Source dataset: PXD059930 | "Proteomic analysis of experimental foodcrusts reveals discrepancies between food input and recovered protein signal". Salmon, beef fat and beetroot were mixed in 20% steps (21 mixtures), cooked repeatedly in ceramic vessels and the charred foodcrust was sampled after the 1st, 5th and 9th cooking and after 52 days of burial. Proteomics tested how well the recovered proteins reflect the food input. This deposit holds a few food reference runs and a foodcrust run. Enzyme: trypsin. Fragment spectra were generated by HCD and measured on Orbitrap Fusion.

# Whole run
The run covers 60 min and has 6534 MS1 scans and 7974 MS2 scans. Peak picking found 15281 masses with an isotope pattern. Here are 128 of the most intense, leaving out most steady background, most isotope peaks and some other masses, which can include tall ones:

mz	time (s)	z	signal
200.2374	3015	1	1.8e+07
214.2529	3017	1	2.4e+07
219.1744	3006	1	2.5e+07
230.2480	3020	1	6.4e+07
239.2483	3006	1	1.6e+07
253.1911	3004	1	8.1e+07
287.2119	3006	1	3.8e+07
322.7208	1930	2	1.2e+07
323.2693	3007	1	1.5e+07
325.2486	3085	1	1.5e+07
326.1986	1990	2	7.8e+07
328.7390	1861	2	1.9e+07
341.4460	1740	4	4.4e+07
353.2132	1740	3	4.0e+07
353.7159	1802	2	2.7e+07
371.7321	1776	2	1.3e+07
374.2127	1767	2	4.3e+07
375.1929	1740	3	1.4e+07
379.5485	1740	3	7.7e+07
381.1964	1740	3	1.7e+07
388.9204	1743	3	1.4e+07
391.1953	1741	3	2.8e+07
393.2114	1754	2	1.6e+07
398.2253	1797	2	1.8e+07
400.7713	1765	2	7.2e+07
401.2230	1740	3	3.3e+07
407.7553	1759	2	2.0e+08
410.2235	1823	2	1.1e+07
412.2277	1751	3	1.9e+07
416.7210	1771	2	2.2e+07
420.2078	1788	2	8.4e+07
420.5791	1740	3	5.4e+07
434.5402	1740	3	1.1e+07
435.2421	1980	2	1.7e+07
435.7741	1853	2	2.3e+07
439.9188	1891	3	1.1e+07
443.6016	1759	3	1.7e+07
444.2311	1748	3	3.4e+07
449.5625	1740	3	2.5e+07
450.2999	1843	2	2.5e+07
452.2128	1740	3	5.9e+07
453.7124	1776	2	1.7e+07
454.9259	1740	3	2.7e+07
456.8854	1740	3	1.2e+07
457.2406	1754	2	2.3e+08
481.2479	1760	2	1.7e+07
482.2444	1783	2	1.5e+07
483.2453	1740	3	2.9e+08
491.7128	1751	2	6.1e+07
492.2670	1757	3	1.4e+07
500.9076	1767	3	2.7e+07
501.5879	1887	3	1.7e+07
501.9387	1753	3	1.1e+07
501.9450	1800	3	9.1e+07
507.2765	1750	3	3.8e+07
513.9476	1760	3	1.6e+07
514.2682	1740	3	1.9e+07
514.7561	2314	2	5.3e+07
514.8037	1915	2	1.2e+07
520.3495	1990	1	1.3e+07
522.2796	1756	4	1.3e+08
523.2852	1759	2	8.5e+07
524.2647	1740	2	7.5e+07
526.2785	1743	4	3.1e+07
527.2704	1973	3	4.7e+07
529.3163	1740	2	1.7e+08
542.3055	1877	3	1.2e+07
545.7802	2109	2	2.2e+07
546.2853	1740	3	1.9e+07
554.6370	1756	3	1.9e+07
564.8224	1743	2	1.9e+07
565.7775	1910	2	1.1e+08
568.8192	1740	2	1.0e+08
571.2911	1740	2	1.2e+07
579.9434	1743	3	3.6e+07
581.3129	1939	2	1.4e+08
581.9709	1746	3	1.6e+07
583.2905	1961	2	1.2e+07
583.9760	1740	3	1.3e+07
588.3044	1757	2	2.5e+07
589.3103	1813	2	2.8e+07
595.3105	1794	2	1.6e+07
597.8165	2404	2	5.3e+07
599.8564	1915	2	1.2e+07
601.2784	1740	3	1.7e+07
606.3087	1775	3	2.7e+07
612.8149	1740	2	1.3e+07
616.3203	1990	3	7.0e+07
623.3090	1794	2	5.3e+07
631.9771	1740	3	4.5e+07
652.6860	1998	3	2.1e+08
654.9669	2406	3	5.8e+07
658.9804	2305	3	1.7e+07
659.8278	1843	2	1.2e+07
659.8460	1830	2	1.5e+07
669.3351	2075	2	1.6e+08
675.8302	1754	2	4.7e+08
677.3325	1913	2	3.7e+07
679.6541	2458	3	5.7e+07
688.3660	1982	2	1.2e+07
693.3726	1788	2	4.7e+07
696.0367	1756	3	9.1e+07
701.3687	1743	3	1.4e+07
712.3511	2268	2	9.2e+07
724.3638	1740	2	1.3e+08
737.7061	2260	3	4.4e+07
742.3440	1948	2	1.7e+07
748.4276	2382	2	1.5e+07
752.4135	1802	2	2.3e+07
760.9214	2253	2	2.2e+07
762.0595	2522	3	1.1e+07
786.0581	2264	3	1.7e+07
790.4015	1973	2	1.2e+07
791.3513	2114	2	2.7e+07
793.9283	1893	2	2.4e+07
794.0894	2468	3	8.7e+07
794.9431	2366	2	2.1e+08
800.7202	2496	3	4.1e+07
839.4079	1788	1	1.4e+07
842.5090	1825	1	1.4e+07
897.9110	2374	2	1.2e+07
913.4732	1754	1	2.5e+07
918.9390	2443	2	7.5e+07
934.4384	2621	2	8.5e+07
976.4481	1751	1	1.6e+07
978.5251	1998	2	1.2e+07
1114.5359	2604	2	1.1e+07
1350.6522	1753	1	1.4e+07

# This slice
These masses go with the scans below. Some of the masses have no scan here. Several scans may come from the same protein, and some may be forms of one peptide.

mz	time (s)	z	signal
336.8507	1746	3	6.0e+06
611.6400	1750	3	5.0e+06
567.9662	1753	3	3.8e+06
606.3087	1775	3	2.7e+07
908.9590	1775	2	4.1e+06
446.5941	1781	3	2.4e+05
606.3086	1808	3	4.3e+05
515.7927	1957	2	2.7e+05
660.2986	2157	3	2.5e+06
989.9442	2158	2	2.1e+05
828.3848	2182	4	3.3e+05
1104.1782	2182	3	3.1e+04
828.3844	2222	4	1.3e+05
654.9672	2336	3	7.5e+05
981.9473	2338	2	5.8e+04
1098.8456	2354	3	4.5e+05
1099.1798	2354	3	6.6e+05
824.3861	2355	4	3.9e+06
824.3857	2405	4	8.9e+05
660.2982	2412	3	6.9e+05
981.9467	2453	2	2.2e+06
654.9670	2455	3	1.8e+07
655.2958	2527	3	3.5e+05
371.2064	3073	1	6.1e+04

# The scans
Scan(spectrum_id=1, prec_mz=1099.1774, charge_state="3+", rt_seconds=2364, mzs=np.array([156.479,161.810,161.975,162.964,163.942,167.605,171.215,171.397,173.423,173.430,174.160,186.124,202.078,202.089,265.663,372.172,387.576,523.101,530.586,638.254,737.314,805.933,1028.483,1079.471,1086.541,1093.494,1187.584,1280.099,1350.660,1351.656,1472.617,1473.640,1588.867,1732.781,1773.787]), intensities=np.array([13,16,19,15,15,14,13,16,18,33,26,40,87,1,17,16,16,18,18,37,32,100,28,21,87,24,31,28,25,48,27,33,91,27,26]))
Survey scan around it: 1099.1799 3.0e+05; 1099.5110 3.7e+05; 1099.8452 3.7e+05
Matched peaks: y11 = 1086.541 | y12 +T = 1187.584 | y13 +Y = 1350.660 | b6 = 638.254 | b7 +V = 737.314 | b10 +NLD = 1079.471 | b13 +MFD = 1472.617 | a2 = 186.124 | y13 isotope = 1351.656
Peptide: NVDGDHVNLDMFDISGSKYTPEGEVSQGGVK picked at isotope +1 (prob. 60%) or anything else (prob. 40%)
Source protein: Calcium-transporting ATPase (atp2a1l, A0A1S3NFL1, Salmo salar), if the peptide is right

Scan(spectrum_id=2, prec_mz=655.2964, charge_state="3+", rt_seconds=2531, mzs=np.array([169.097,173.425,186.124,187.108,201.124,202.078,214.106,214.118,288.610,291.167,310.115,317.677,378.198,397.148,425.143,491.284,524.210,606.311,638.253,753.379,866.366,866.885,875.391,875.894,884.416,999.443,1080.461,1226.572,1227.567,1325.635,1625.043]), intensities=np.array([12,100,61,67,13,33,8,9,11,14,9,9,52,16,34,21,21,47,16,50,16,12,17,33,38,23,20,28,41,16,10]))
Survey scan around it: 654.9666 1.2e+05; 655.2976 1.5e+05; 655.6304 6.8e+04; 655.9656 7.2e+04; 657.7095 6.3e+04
Matched peaks: y3 +GSK = 291.167 | y4 +S = 378.198 | y5 +I = 491.284 | y6 +D = 606.311 | y7 +F = 753.379 | y8 +M = 884.416 | y9 +D = 999.443 | y11 +N[Deamidated]L = 1227.567 | y16^2+ = 875.894 | b2 +NV = 214.118 | b6 = 638.253 | b10 = 1080.461 | y16-H2O^2+ = 866.885 | a2 = 186.124 | internal-IS = 201.124 | internal-GDH = 310.115 | internal-DGDH = 425.143
Peptide: NVDGDHVN[Deamidated]LDMFDISGSK (prob. 85%) or anything else (prob. 15%)
Source protein: Calcium-transporting ATPase (atp2a1l, A0A1S3NFL1, Salmo salar)

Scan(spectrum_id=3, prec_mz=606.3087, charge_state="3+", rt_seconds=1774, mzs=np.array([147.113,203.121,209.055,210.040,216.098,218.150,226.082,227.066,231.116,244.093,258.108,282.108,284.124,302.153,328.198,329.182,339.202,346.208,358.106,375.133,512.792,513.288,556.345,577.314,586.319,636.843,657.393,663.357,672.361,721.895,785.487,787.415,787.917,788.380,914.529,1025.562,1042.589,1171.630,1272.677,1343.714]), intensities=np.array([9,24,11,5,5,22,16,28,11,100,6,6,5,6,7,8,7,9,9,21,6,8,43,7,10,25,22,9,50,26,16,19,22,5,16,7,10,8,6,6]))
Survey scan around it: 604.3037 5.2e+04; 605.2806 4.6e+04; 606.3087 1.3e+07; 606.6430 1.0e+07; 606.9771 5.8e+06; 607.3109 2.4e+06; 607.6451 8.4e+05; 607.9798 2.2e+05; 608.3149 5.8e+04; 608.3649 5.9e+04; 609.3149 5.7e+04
Matched peaks: y1 +K = 147.113 | y2 +A = 218.150 | y3 +Q = 346.208 | y5 +PL = 556.345 | y6 +T = 657.393 | y7 +K = 785.487 | y8 +E = 914.529 | y9 +Q = 1042.589 | y10 +E = 1171.630 | y10^2+ = 586.319 | y11 +T = 1272.677 | y11^2+ = 636.843 | y12 +A = 1343.714 | y12^2+ = 672.361 | y13^2+ +V = 721.895 | y14^2+ +M = 787.415 | b2 +DQ = 244.093 | b3 +M = 375.133 | y3-H2O = 328.198 | y3-NH3 = 329.182 | y9-NH3 = 1025.562 | y9-H2O^2+ = 512.792 | y9-NH3^2+ = 513.288 | y10-H2O^2+ = 577.314 | y12-H2O^2+ = 663.357 | b2-H2O = 226.082 | b2-NH3 = 227.066 | b3-NH3 = 358.106 | a2 = 216.098 | internal-MV-CO = 203.121 | internal-MV = 231.116 | internal-EQ = 258.108 | internal-MVA = 302.153 | internal-PLQ = 339.202 | y14^2+ isotope = 787.917
Peptide: DQMVATEQEKTPLQAK (prob. 99%)
Source protein: Calcium-transporting ATPase (atp2a1l, A0A1S3NFL1, Salmo salar)

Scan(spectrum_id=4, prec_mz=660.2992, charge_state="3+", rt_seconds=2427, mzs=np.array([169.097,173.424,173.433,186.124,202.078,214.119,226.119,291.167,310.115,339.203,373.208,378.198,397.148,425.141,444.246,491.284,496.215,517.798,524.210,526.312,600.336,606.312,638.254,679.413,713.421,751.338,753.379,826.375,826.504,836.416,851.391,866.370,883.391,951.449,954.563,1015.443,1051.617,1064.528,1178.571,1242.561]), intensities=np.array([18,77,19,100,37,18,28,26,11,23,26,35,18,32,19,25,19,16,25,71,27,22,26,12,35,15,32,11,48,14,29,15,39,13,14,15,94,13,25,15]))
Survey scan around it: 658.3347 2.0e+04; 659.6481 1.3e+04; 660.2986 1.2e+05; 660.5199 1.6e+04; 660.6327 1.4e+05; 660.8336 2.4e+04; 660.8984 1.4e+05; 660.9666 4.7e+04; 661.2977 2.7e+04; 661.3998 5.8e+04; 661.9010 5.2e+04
Against scan 2, the neutral mass is about 15.01 Da heavier. The peaks in common include scan 2's b2, b6, y3, y4, y5, y6 and y7. Moved by the same mass, divided by the ion's charge: that scan's y11 to 1242.561, y16^2+ to 883.391.
Matched peaks: y3 +GSK = 291.167 | y4 +S = 378.198 | y5 +I = 491.284 | y6 +D = 606.312 | y7 +F = 753.379 | y9 +DM[Oxidation] = 1015.443 | y11 +NL = 1242.561 | y16^2+ = 883.391 | b2 +NV = 214.119 | b6 = 638.254 | y8-CH4SO = 836.416 | y9-CH4SO = 951.449 | y10-CH4SO = 1064.528 | y11-CH4SO = 1178.571 | y16-CH4SO^2+ = 851.391 | a2 = 186.124 | internal-GDH = 310.115 | internal-DGDH = 425.141
Peptide: NVDGDHVNLDM[Oxidation]FDISGSK (prob. 99%)
Source protein: Calcium-transporting ATPase (atp2a1l, A0A1S3NFL1, Salmo salar)

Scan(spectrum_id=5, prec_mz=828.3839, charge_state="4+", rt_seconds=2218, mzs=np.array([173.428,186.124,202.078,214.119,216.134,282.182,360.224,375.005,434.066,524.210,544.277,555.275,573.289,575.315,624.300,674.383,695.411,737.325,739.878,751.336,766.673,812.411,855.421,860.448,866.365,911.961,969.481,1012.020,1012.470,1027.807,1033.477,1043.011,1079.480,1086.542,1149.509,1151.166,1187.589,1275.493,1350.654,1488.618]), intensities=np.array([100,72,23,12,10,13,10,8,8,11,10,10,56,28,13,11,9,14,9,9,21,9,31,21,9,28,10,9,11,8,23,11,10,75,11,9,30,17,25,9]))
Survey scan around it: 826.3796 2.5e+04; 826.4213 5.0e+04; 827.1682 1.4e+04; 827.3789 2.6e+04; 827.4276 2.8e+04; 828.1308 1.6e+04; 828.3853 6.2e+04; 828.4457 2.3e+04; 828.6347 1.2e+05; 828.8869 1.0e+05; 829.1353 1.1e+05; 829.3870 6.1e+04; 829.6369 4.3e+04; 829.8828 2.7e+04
Matched peaks: y4 = 360.224 | y6 +SQ = 575.315 | y7 +V = 674.383 | y9 +GE = 860.448 | y11 +PE = 1086.542 | y12 +T = 1187.589 | y13 +Y = 1350.654 | y14^2+ +K = 739.878 | y17^2+ +SGS = 855.421 | y18^2+ +I = 911.961 | y19^2+ +D = 969.481 | y20^2+ +F = 1043.011 | b2 +NV = 214.119 | b7 = 737.325 | b10 +NLD = 1079.480 | b13 +M[Oxidation]FD = 1488.618 | a2 = 186.124 | internal-SK = 216.134
Peptide: NVDGDHVNLDM[Oxidation]FDISGSKYTPEGEVSQGGVK (prob. 99%)
Source protein: Calcium-transporting ATPase (atp2a1l, A0A1S3NFL1, Salmo salar)

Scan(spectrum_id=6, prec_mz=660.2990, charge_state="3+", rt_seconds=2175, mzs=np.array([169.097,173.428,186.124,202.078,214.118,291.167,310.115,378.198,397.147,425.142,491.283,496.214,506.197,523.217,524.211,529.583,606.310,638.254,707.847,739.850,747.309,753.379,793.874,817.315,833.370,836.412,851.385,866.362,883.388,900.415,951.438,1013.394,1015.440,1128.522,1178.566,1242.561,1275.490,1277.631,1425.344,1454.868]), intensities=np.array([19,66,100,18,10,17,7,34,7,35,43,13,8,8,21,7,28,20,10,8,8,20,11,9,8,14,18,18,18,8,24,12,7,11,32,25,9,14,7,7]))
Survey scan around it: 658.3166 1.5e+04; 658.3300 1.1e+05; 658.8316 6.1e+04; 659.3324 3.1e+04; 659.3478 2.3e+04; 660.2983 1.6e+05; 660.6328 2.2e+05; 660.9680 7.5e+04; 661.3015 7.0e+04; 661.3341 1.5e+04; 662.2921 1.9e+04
Same precursor as scan 4, but 4 min earlier. Shared peaks include that scan's y3, y4, y5, y6, y7, y9, y11 and y16^2+.
Matched peaks: y3 +GSK = 291.167 | y4 +S = 378.198 | y5 +I = 491.283 | y6 +D = 606.310 | y7 +F = 753.379 | y8 +M[Oxidation] = 900.415 | y9 +D = 1015.440 | y10 +L = 1128.522 | y11 +N = 1242.561 | y13^2+ +HV = 739.850 | y16^2+ +DGD = 883.388 | b2 +NV = 214.118 | b6 = 638.254 | y8-CH4SO = 836.412 | y9-CH4SO = 951.438 | y11-CH4SO = 1178.566 | y12-CH4SO = 1277.631 | y13-CH4SO^2+ = 707.847 | y16-CH4SO^2+ = 851.385 | a2 = 186.124 | internal-GDH = 310.115 | internal-DGDH = 425.142
Peptide: NVDGDHVNLDM[Oxidation]FDISGSK (prob. 99%)
Source protein: Calcium-transporting ATPase (atp2a1l, A0A1S3NFL1, Salmo salar)

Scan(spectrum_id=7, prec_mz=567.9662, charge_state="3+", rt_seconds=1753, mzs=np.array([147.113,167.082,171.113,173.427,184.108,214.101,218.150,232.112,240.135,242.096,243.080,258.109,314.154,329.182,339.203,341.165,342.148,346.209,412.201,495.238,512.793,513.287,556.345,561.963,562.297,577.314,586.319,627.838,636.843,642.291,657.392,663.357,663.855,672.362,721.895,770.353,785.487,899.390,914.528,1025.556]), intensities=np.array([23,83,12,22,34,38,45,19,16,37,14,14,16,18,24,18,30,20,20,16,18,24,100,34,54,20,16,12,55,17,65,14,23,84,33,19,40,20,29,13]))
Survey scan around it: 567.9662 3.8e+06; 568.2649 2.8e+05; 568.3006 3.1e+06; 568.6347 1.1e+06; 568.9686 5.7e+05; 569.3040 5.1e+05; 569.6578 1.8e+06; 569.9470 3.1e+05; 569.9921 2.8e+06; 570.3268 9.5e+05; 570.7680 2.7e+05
Compared with scan 3, the neutral mass is about 115.03 Da lighter. Recurring here: scan 3's y5, y6, y7, y8, y10^2+, y11^2+, y12^2+ and y13^2+.
Matched peaks: y1 +K = 147.113 | y2 +A = 218.150 | y3 +Q = 346.209 | y5 +PL = 556.345 | y6 +T = 657.392 | y7 +K = 785.487 | y8 +E = 914.528 | y10^2+ +EQ = 586.319 | y11^2+ +T = 636.843 | y12^2+ +A = 672.362 | y13^2+ +V = 721.895 | y3-NH3 = 329.182 | y9-NH3 = 1025.556 | y9-H2O^2+ = 512.793 | y9-NH3^2+ = 513.287 | y10-H2O^2+ = 577.314 | y11-H2O^2+ = 627.838 | y12-H2O^2+ = 663.357 | b2-H2O = 242.096 | b2-NH3 = 243.080 | b3-H2O = 341.165 | b3-NH3 = 342.148 | b4-H2O = 412.201 | b6-H2O = 642.291 | b7-H2O = 770.353 | b8-H2O = 899.390 | a2 = 232.112 | p-H2O^3+ = 561.963 | internal-VA = 171.113 | internal-EQ = 258.109 | internal-PLQ = 339.203 | p-H2O^3+ isotope = 562.297
Peptide: QMVATEQEKTPLQAK (prob. 99%)
Source protein: Calcium-transporting ATPase (atp2a1l, A0A1S3NFL1, Salmo salar)

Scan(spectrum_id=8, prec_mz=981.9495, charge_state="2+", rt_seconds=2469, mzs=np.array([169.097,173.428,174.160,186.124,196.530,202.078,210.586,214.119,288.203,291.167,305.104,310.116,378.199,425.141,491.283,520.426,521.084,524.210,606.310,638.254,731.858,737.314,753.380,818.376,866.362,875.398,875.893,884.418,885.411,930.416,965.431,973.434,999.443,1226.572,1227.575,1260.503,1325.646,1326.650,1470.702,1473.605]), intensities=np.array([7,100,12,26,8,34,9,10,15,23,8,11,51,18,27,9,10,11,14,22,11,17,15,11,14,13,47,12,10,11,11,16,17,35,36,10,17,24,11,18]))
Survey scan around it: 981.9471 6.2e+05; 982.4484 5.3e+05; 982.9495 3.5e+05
Relative to scan 2, this peptide measures about 0.98 Da lighter. Shared peaks include that scan's b6, y3, y4, y5, y6, y7, y8 and y9. Shifted by that mass, divided by the ion's charge: that scan's y11 to 1226.572, y16^2+ to 875.398.
Matched peaks: y3 +GSK = 291.167 | y4 +S = 378.199 | y5 +I = 491.283 | y6 +D = 606.310 | y7 +F = 753.380 | y8 +M = 884.418 | y9 +D = 999.443 | y11 +NL = 1226.572 | y12 +V = 1325.646 | y13^2+ +H = 731.858 | y16^2+ +DGD = 875.398 | b2 +NV = 214.119 | b6 = 638.254 | a2 = 186.124 | p-NH3^2+ = 973.434 | internal-GDH = 310.116 | internal-DGDH = 425.141 | y11 isotope = 1227.575 | y12 isotope = 1326.650
Peptide: NVDGDHVNLDMFDISGSK (prob. 99%)
Source protein: Calcium-transporting ATPase (atp2a1l, A0A1S3NFL1, Salmo salar)

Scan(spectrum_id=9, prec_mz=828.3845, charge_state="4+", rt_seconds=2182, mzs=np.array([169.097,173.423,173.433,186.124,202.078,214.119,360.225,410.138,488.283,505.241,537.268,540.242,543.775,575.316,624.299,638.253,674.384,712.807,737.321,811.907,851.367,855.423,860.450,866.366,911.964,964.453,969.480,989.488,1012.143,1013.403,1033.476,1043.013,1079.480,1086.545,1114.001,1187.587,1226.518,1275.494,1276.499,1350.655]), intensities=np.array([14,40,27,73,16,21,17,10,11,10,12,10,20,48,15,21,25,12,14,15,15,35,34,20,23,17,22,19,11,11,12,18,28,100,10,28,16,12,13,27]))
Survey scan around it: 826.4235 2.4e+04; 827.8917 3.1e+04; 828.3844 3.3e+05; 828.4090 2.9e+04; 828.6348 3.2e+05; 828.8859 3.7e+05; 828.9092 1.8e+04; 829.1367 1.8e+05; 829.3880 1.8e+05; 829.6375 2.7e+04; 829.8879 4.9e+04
Same precursor as scan 5. Recurring here: scan 5's y9, y11, y12, y13, y17^2+, y18^2+, y19^2+ and y20^2+.
Matched peaks: y4 = 360.225 | y5 +Q = 488.283 | y6 +S = 575.316 | y7 +V = 674.384 | y9 +GE = 860.450 | y10 +E = 989.488 | y11 +P = 1086.545 | y11^2+ = 543.775 | y12 +T = 1187.587 | y13 +Y = 1350.655 | y16^2+ +GSK = 811.907 | y17^2+ +S = 855.423 | y18^2+ +I = 911.964 | y19^2+ +D = 969.480 | y20^2+ +F = 1043.013 | b2 +NV = 214.119 | b6 = 638.253 | b7 +V = 737.321 | b8 +N = 851.367 | b9 +L = 964.453 | b10 +D = 1079.480 | b10^2+ = 540.242 | b11 +M[Oxidation] = 1226.518 | a2 = 186.124 | internal-DM[Oxidation]F = 410.138
Peptide: NVDGDHVNLDM[Oxidation]FDISGSKYTPEGEVSQGGVK (prob. 99%)
Source protein: Calcium-transporting ATPase (atp2a1l, A0A1S3NFL1, Salmo salar)

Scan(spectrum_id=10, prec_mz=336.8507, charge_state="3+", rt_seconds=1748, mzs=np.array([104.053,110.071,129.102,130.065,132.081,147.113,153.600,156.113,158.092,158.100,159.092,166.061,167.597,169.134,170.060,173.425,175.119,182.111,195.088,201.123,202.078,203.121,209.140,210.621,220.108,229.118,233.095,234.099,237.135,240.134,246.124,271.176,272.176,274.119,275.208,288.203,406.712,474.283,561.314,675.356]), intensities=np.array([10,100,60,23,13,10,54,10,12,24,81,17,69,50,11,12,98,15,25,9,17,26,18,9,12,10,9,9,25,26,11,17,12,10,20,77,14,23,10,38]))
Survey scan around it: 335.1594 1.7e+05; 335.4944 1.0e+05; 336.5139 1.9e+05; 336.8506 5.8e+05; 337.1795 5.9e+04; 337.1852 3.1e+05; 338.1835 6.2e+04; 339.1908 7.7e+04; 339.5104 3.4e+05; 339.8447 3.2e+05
Matched peaks: y1 +R = 175.119 | y2 +I = 288.203 | y3 +W = 474.283 | y4 +S = 561.314 | y6 +GG = 675.356 | y7^2+ +H = 406.712 | b3^2+ +PVH = 167.597 | y1-NH3 = 158.092 | y2-NH3 = 271.176 | a2 = 169.134 | internal-HG = 195.088 | internal-VH-CO = 209.140 | internal-VH = 237.135 | internal-SW-CO = 246.124 | internal-SW = 274.119 | immonium H = 110.071 | immonium W = 159.092
Peptide: PVHGGSWIR (prob. 55%) or PVHGGSWLR (prob. 40%)
I/L variants: identical fragment masses.
Source protein: Calcium-transporting ATPase (atp2a1l, A0A1S3NFL1, Salmo salar)

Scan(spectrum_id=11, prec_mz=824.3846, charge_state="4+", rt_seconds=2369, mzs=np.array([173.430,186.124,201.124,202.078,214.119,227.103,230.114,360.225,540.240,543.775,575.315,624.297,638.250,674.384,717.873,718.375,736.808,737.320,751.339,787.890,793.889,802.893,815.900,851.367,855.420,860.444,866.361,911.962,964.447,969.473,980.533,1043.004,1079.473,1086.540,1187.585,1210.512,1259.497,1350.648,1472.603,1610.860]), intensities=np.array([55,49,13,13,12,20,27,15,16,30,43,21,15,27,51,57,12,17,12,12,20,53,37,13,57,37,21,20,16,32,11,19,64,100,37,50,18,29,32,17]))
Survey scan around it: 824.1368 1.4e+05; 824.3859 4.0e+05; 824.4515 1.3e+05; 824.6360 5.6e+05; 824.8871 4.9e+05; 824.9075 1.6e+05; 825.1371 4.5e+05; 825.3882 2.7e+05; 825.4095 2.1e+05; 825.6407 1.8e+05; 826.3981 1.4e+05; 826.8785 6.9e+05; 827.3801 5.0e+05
Against scan 5, this peptide measures about 16.00 Da lighter. Recurring here: scan 5's y9, y11, y12, y13, y17^2+, y18^2+, y19^2+ and y20^2+. Shifted by that mass: that scan's b13 to 1472.603.
Matched peaks: y4 = 360.225 | y6 +SQ = 575.315 | y7 +V = 674.384 | y9 +GE = 860.444 | y11 +PE = 1086.540 | y11^2+ = 543.775 | y12 +T = 1187.585 | y13 +Y = 1350.648 | y17^2+ = 855.420 | y18^2+ +I = 911.962 | y19^2+ +D = 969.473 | y20^2+ +F = 1043.004 | b2 +NV = 214.119 | b6 = 638.250 | b7 +V = 737.320 | b8 +N = 851.367 | b9 +L = 964.447 | b10 +D = 1079.473 | b10^2+ = 540.240 | b11 +M = 1210.512 | b13 +FD = 1472.603 | b13^2+ = 736.808 | y16-H2O^2+ = 802.893 | a2 = 186.124 | internal-IS = 201.124 | internal-PE = 227.103
Peptide: NVDGDHVNLDMFDISGSKYTPEGEVSQGGVK (prob. 99%)
Source protein: Calcium-transporting ATPase (atp2a1l, A0A1S3NFL1, Salmo salar)

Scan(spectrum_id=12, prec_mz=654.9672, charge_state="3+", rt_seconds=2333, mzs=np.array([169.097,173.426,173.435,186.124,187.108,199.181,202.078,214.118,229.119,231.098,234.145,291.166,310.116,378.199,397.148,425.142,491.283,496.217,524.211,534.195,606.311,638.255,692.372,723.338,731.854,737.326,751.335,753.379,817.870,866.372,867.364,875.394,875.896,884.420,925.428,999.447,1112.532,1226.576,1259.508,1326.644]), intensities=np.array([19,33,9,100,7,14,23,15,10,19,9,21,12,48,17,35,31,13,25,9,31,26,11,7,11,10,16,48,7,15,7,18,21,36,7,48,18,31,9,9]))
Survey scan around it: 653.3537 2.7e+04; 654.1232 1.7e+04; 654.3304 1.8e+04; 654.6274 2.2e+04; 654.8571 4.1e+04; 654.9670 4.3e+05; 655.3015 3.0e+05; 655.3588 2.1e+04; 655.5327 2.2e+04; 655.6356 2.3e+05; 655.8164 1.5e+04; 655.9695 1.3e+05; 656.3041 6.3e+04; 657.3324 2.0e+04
Same neutral mass as scan 8, in a different charge state, but 2 min earlier. Shared peaks include scan 8's y5, y6, y7, y8, y9, y11, y13^2+ and y16^2+.
Matched peaks: y2 +SK = 234.145 | y3 +G = 291.166 | y4 +S = 378.199 | y5 +I = 491.283 | y6 +D = 606.311 | y7 +F = 753.379 | y8 +M = 884.420 | y9 +D = 999.447 | y10 +L = 1112.532 | y11 +N = 1226.576 | y13^2+ +HV = 731.854 | y16^2+ +DGD = 875.394 | b2 +NV = 214.118 | b6 = 638.255 | b7 +V = 737.326 | y13-NH3^2+ = 723.338 | a2 = 186.124 | internal-LD = 229.119 | internal-GDH = 310.116 | internal-DGDH = 425.142 | y16^2+ isotope = 875.896
Peptide: NVDGDHVNLDMFDISGSK (prob. 99%)
Source protein: Calcium-transporting ATPase (atp2a1l, A0A1S3NFL1, Salmo salar)

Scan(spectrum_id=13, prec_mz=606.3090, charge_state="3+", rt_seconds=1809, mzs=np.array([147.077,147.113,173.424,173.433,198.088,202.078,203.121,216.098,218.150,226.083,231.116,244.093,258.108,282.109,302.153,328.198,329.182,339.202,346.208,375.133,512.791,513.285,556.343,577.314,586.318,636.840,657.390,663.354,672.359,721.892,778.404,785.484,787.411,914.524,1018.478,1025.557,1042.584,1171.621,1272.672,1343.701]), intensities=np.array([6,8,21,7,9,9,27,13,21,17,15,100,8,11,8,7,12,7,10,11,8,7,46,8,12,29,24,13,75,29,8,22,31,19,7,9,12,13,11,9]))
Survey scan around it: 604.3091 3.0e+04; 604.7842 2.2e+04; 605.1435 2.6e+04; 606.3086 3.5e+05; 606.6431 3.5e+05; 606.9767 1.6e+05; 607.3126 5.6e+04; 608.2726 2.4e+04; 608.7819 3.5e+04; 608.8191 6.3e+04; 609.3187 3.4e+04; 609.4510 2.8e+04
Same precursor as scan 3. Recurring here: that scan's y10, y10^2+, y11, y11^2+, y12, y12^2+, y13^2+ and y14^2+.
Matched peaks: y1 +K = 147.113 | y2 +A = 218.150 | y3 +Q = 346.208 | y5 +PL = 556.343 | y6 +T = 657.390 | y7 +K = 785.484 | y8 +E = 914.524 | y9 +Q = 1042.584 | y10 +E = 1171.621 | y10^2+ = 586.318 | y11 +T = 1272.672 | y11^2+ = 636.840 | y12 +A = 1343.701 | y12^2+ = 672.359 | y13^2+ +V = 721.892 | y14^2+ +M = 787.411 | b2 +DQ = 244.093 | b3 +M = 375.133 | y3-H2O = 328.198 | y3-NH3 = 329.182 | y9-NH3 = 1025.557 | y9-H2O^2+ = 512.791 | y9-NH3^2+ = 513.285 | y10-H2O^2+ = 577.314 | y12-H2O^2+ = 663.354 | y14-H2O^2+ = 778.404 | b2-H2O = 226.083 | a2 = 216.098 | internal-MV-CO = 203.121 | internal-MV = 231.116 | internal-EQ = 258.108 | internal-MVA = 302.153 | internal-PLQ = 339.202
Peptide: DQMVATEQEKTPLQAK (prob. 99%)
Source protein: Calcium-transporting ATPase (atp2a1l, A0A1S3NFL1, Salmo salar)

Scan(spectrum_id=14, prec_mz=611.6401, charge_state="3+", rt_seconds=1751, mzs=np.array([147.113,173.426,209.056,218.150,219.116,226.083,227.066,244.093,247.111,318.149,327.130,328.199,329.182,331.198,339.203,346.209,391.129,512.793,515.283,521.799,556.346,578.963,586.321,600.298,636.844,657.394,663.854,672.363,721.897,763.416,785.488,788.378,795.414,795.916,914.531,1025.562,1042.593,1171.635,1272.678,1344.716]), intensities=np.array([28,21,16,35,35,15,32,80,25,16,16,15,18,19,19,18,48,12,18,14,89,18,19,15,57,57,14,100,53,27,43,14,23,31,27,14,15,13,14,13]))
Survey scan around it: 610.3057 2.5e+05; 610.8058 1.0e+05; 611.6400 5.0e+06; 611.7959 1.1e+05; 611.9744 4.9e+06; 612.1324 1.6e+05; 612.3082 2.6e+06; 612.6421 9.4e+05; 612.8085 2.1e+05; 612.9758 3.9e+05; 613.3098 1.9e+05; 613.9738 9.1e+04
Against scan 13, this peptide measures about 15.99 Da heavier. The peaks in common include that scan's y8, y9, y10, y10^2+, y11, y11^2+, y12^2+ and y13^2+. Moved by the same mass, divided by the ion's charge: that scan's b3 to 391.129, y14^2+ to 795.414.
Matched peaks: y1 +K = 147.113 | y2 +A = 218.150 | y3 +Q = 346.209 | y5 +PL = 556.346 | y6 +T = 657.394 | y7 +K = 785.488 | y8 +E = 914.531 | y9 +Q = 1042.593 | y9^2+ = 521.799 | y10 +E = 1171.635 | y10^2+ = 586.321 | y11 +T = 1272.678 | y11^2+ = 636.844 | y12^2+ +A = 672.363 | y13^2+ +V = 721.897 | y14^2+ +M[Oxidation] = 795.414 | b2 +DQ = 244.093 | b3 +M[Oxidation] = 391.129 | y3-H2O = 328.199 | y3-NH3 = 329.182 | y9-NH3 = 1025.562 | y9-H2O^2+ = 512.793 | y12-NH3^2+ = 663.854 | y14-CH4SO^2+ = 763.416 | b2-H2O = 226.083 | b2-NH3 = 227.066 | b3-CH4SO = 327.130 | internal-M[Oxidation]V-CO = 219.116 | internal-M[Oxidation]V = 247.111 | internal-M[Oxidation]VA = 318.149 | internal-PLQ = 339.203 | y14^2+ isotope = 795.916
Peptide: DQM[Oxidation]VATEQEKTPLQAK (prob. 99%)
Source protein: Calcium-transporting ATPase (atp2a1l, A0A1S3NFL1, Salmo salar)

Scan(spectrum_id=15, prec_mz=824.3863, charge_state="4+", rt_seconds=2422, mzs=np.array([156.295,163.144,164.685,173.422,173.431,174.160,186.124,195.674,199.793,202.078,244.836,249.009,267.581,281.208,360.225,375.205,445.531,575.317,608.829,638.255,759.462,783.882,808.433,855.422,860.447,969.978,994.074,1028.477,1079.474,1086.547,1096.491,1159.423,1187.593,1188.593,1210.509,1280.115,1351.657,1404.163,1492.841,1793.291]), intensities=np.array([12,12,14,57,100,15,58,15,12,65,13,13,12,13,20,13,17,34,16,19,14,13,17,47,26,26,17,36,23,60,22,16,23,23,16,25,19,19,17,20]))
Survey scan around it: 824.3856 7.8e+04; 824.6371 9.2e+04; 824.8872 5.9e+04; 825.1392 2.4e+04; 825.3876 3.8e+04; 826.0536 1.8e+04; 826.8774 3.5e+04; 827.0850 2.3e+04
Same precursor as scan 11. Shared peaks include that scan's b10, b11, y4, y6, y9, y11, y12 and y17^2+.
Matched peaks: y4 = 360.225 | y6 +SQ = 575.317 | y9 +GEV = 860.447 | y11 +PE = 1086.547 | y12 +T = 1187.593 | y17^2+ = 855.422 | b6 = 638.255 | b10 = 1079.474 | b11 +M = 1210.509 | b20-NH3^2+ = 1096.491 | a2 = 186.124 | y12 isotope = 1188.593
Peptide: NVDGDHVNLDMFDISGSKYTPEGEVSQGGVK (prob. 90%)
Source protein: Calcium-transporting ATPase (atp2a1l, A0A1S3NFL1, Salmo salar)

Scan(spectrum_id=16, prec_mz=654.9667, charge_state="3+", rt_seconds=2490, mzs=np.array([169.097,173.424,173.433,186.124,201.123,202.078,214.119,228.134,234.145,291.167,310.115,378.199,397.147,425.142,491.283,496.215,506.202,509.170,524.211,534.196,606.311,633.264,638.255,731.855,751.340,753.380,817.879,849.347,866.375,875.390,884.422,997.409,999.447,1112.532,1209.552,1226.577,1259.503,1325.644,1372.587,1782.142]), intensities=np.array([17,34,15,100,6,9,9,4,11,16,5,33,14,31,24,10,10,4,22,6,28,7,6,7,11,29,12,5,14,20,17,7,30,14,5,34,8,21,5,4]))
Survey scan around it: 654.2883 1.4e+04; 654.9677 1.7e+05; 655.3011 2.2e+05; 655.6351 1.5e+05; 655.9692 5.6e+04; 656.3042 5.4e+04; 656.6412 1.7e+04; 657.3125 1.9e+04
Same precursor as scan 12, but 3 min later. The peaks in common include that scan's y6, y7, y8, y9, y10, y11, y13^2+ and y16^2+.
Matched peaks: y2 +SK = 234.145 | y3 +G = 291.167 | y4 +S = 378.199 | y5 +I = 491.283 | y6 +D = 606.311 | y7 +F = 753.380 | y8 +M = 884.422 | y9 +D = 999.447 | y10 +L = 1112.532 | y11 +N = 1226.577 | y12 +V = 1325.644 | y13^2+ +H = 731.855 | y15^2+ +GD = 817.879 | y16^2+ +D = 875.390 | b2 +NV = 214.119 | b6 = 638.255 | y11-NH3 = 1209.552 | a2 = 186.124 | internal-IS = 201.123 | internal-NL = 228.134 | internal-GDH = 310.115 | internal-DGDH = 425.142 | internal-DMFD = 509.170
Peptide: NVDGDHVNLDMFDISGSK (prob. 99%)
Source protein: Calcium-transporting ATPase (atp2a1l, A0A1S3NFL1, Salmo salar)

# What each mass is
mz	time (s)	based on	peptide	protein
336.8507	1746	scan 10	PVHGGSWIR (I or L uncertain)	atp2a1l
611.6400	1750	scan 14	DQM[Oxidation]VATEQEKTPLQAK	atp2a1l
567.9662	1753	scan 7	QMVATEQEKTPLQAK	atp2a1l
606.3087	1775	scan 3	DQMVATEQEKTPLQAK	atp2a1l
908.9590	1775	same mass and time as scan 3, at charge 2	DQMVATEQEKTPLQAK	atp2a1l
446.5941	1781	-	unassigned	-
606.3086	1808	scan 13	DQMVATEQEKTPLQAK	atp2a1l
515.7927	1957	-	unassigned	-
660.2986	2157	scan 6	NVDGDHVNLDM[Oxidation]FDISGSK	atp2a1l
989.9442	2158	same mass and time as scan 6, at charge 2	NVDGDHVNLDM[Oxidation]FDISGSK	atp2a1l
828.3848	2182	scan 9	NVDGDHVNLDM[Oxidation]FDISGSKYTPEGEVSQGGVK	atp2a1l
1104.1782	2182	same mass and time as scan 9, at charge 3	NVDGDHVNLDM[Oxidation]FDISGSKYTPEGEVSQGGVK	atp2a1l
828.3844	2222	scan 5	NVDGDHVNLDM[Oxidation]FDISGSKYTPEGEVSQGGVK	atp2a1l
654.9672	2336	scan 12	NVDGDHVNLDMFDISGSK	atp2a1l
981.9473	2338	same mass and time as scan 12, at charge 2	NVDGDHVNLDMFDISGSK	atp2a1l
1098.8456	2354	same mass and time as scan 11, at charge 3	NVDGDHVNLDMFDISGSKYTPEGEVSQGGVK	atp2a1l
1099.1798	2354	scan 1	NVDGDHVNLDMFDISGSKYTPEGEVSQGGVK picked at isotope +1 (uncertain)	atp2a1l, if the peptide is right
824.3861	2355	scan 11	NVDGDHVNLDMFDISGSKYTPEGEVSQGGVK	atp2a1l
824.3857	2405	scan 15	NVDGDHVNLDMFDISGSKYTPEGEVSQGGVK	atp2a1l
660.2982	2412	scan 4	NVDGDHVNLDM[Oxidation]FDISGSK	atp2a1l
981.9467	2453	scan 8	NVDGDHVNLDMFDISGSK	atp2a1l
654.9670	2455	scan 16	NVDGDHVNLDMFDISGSK	atp2a1l
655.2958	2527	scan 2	NVDGDHVN[Deamidated]LDMFDISGSK	atp2a1l
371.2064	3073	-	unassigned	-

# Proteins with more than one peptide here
- Scans 2, 3, 4, 5, 6, 7, 8, 9, 10, 11, 12, 13, 14, 15 and 16: 5 peptides of Calcium-transporting ATPase (atp2a1l, A0A1S3NFL1, Salmo salar). These scans cover residues 237-252, 282-290 and 371-401 of its 993 residues. Scan 1 may belong here too.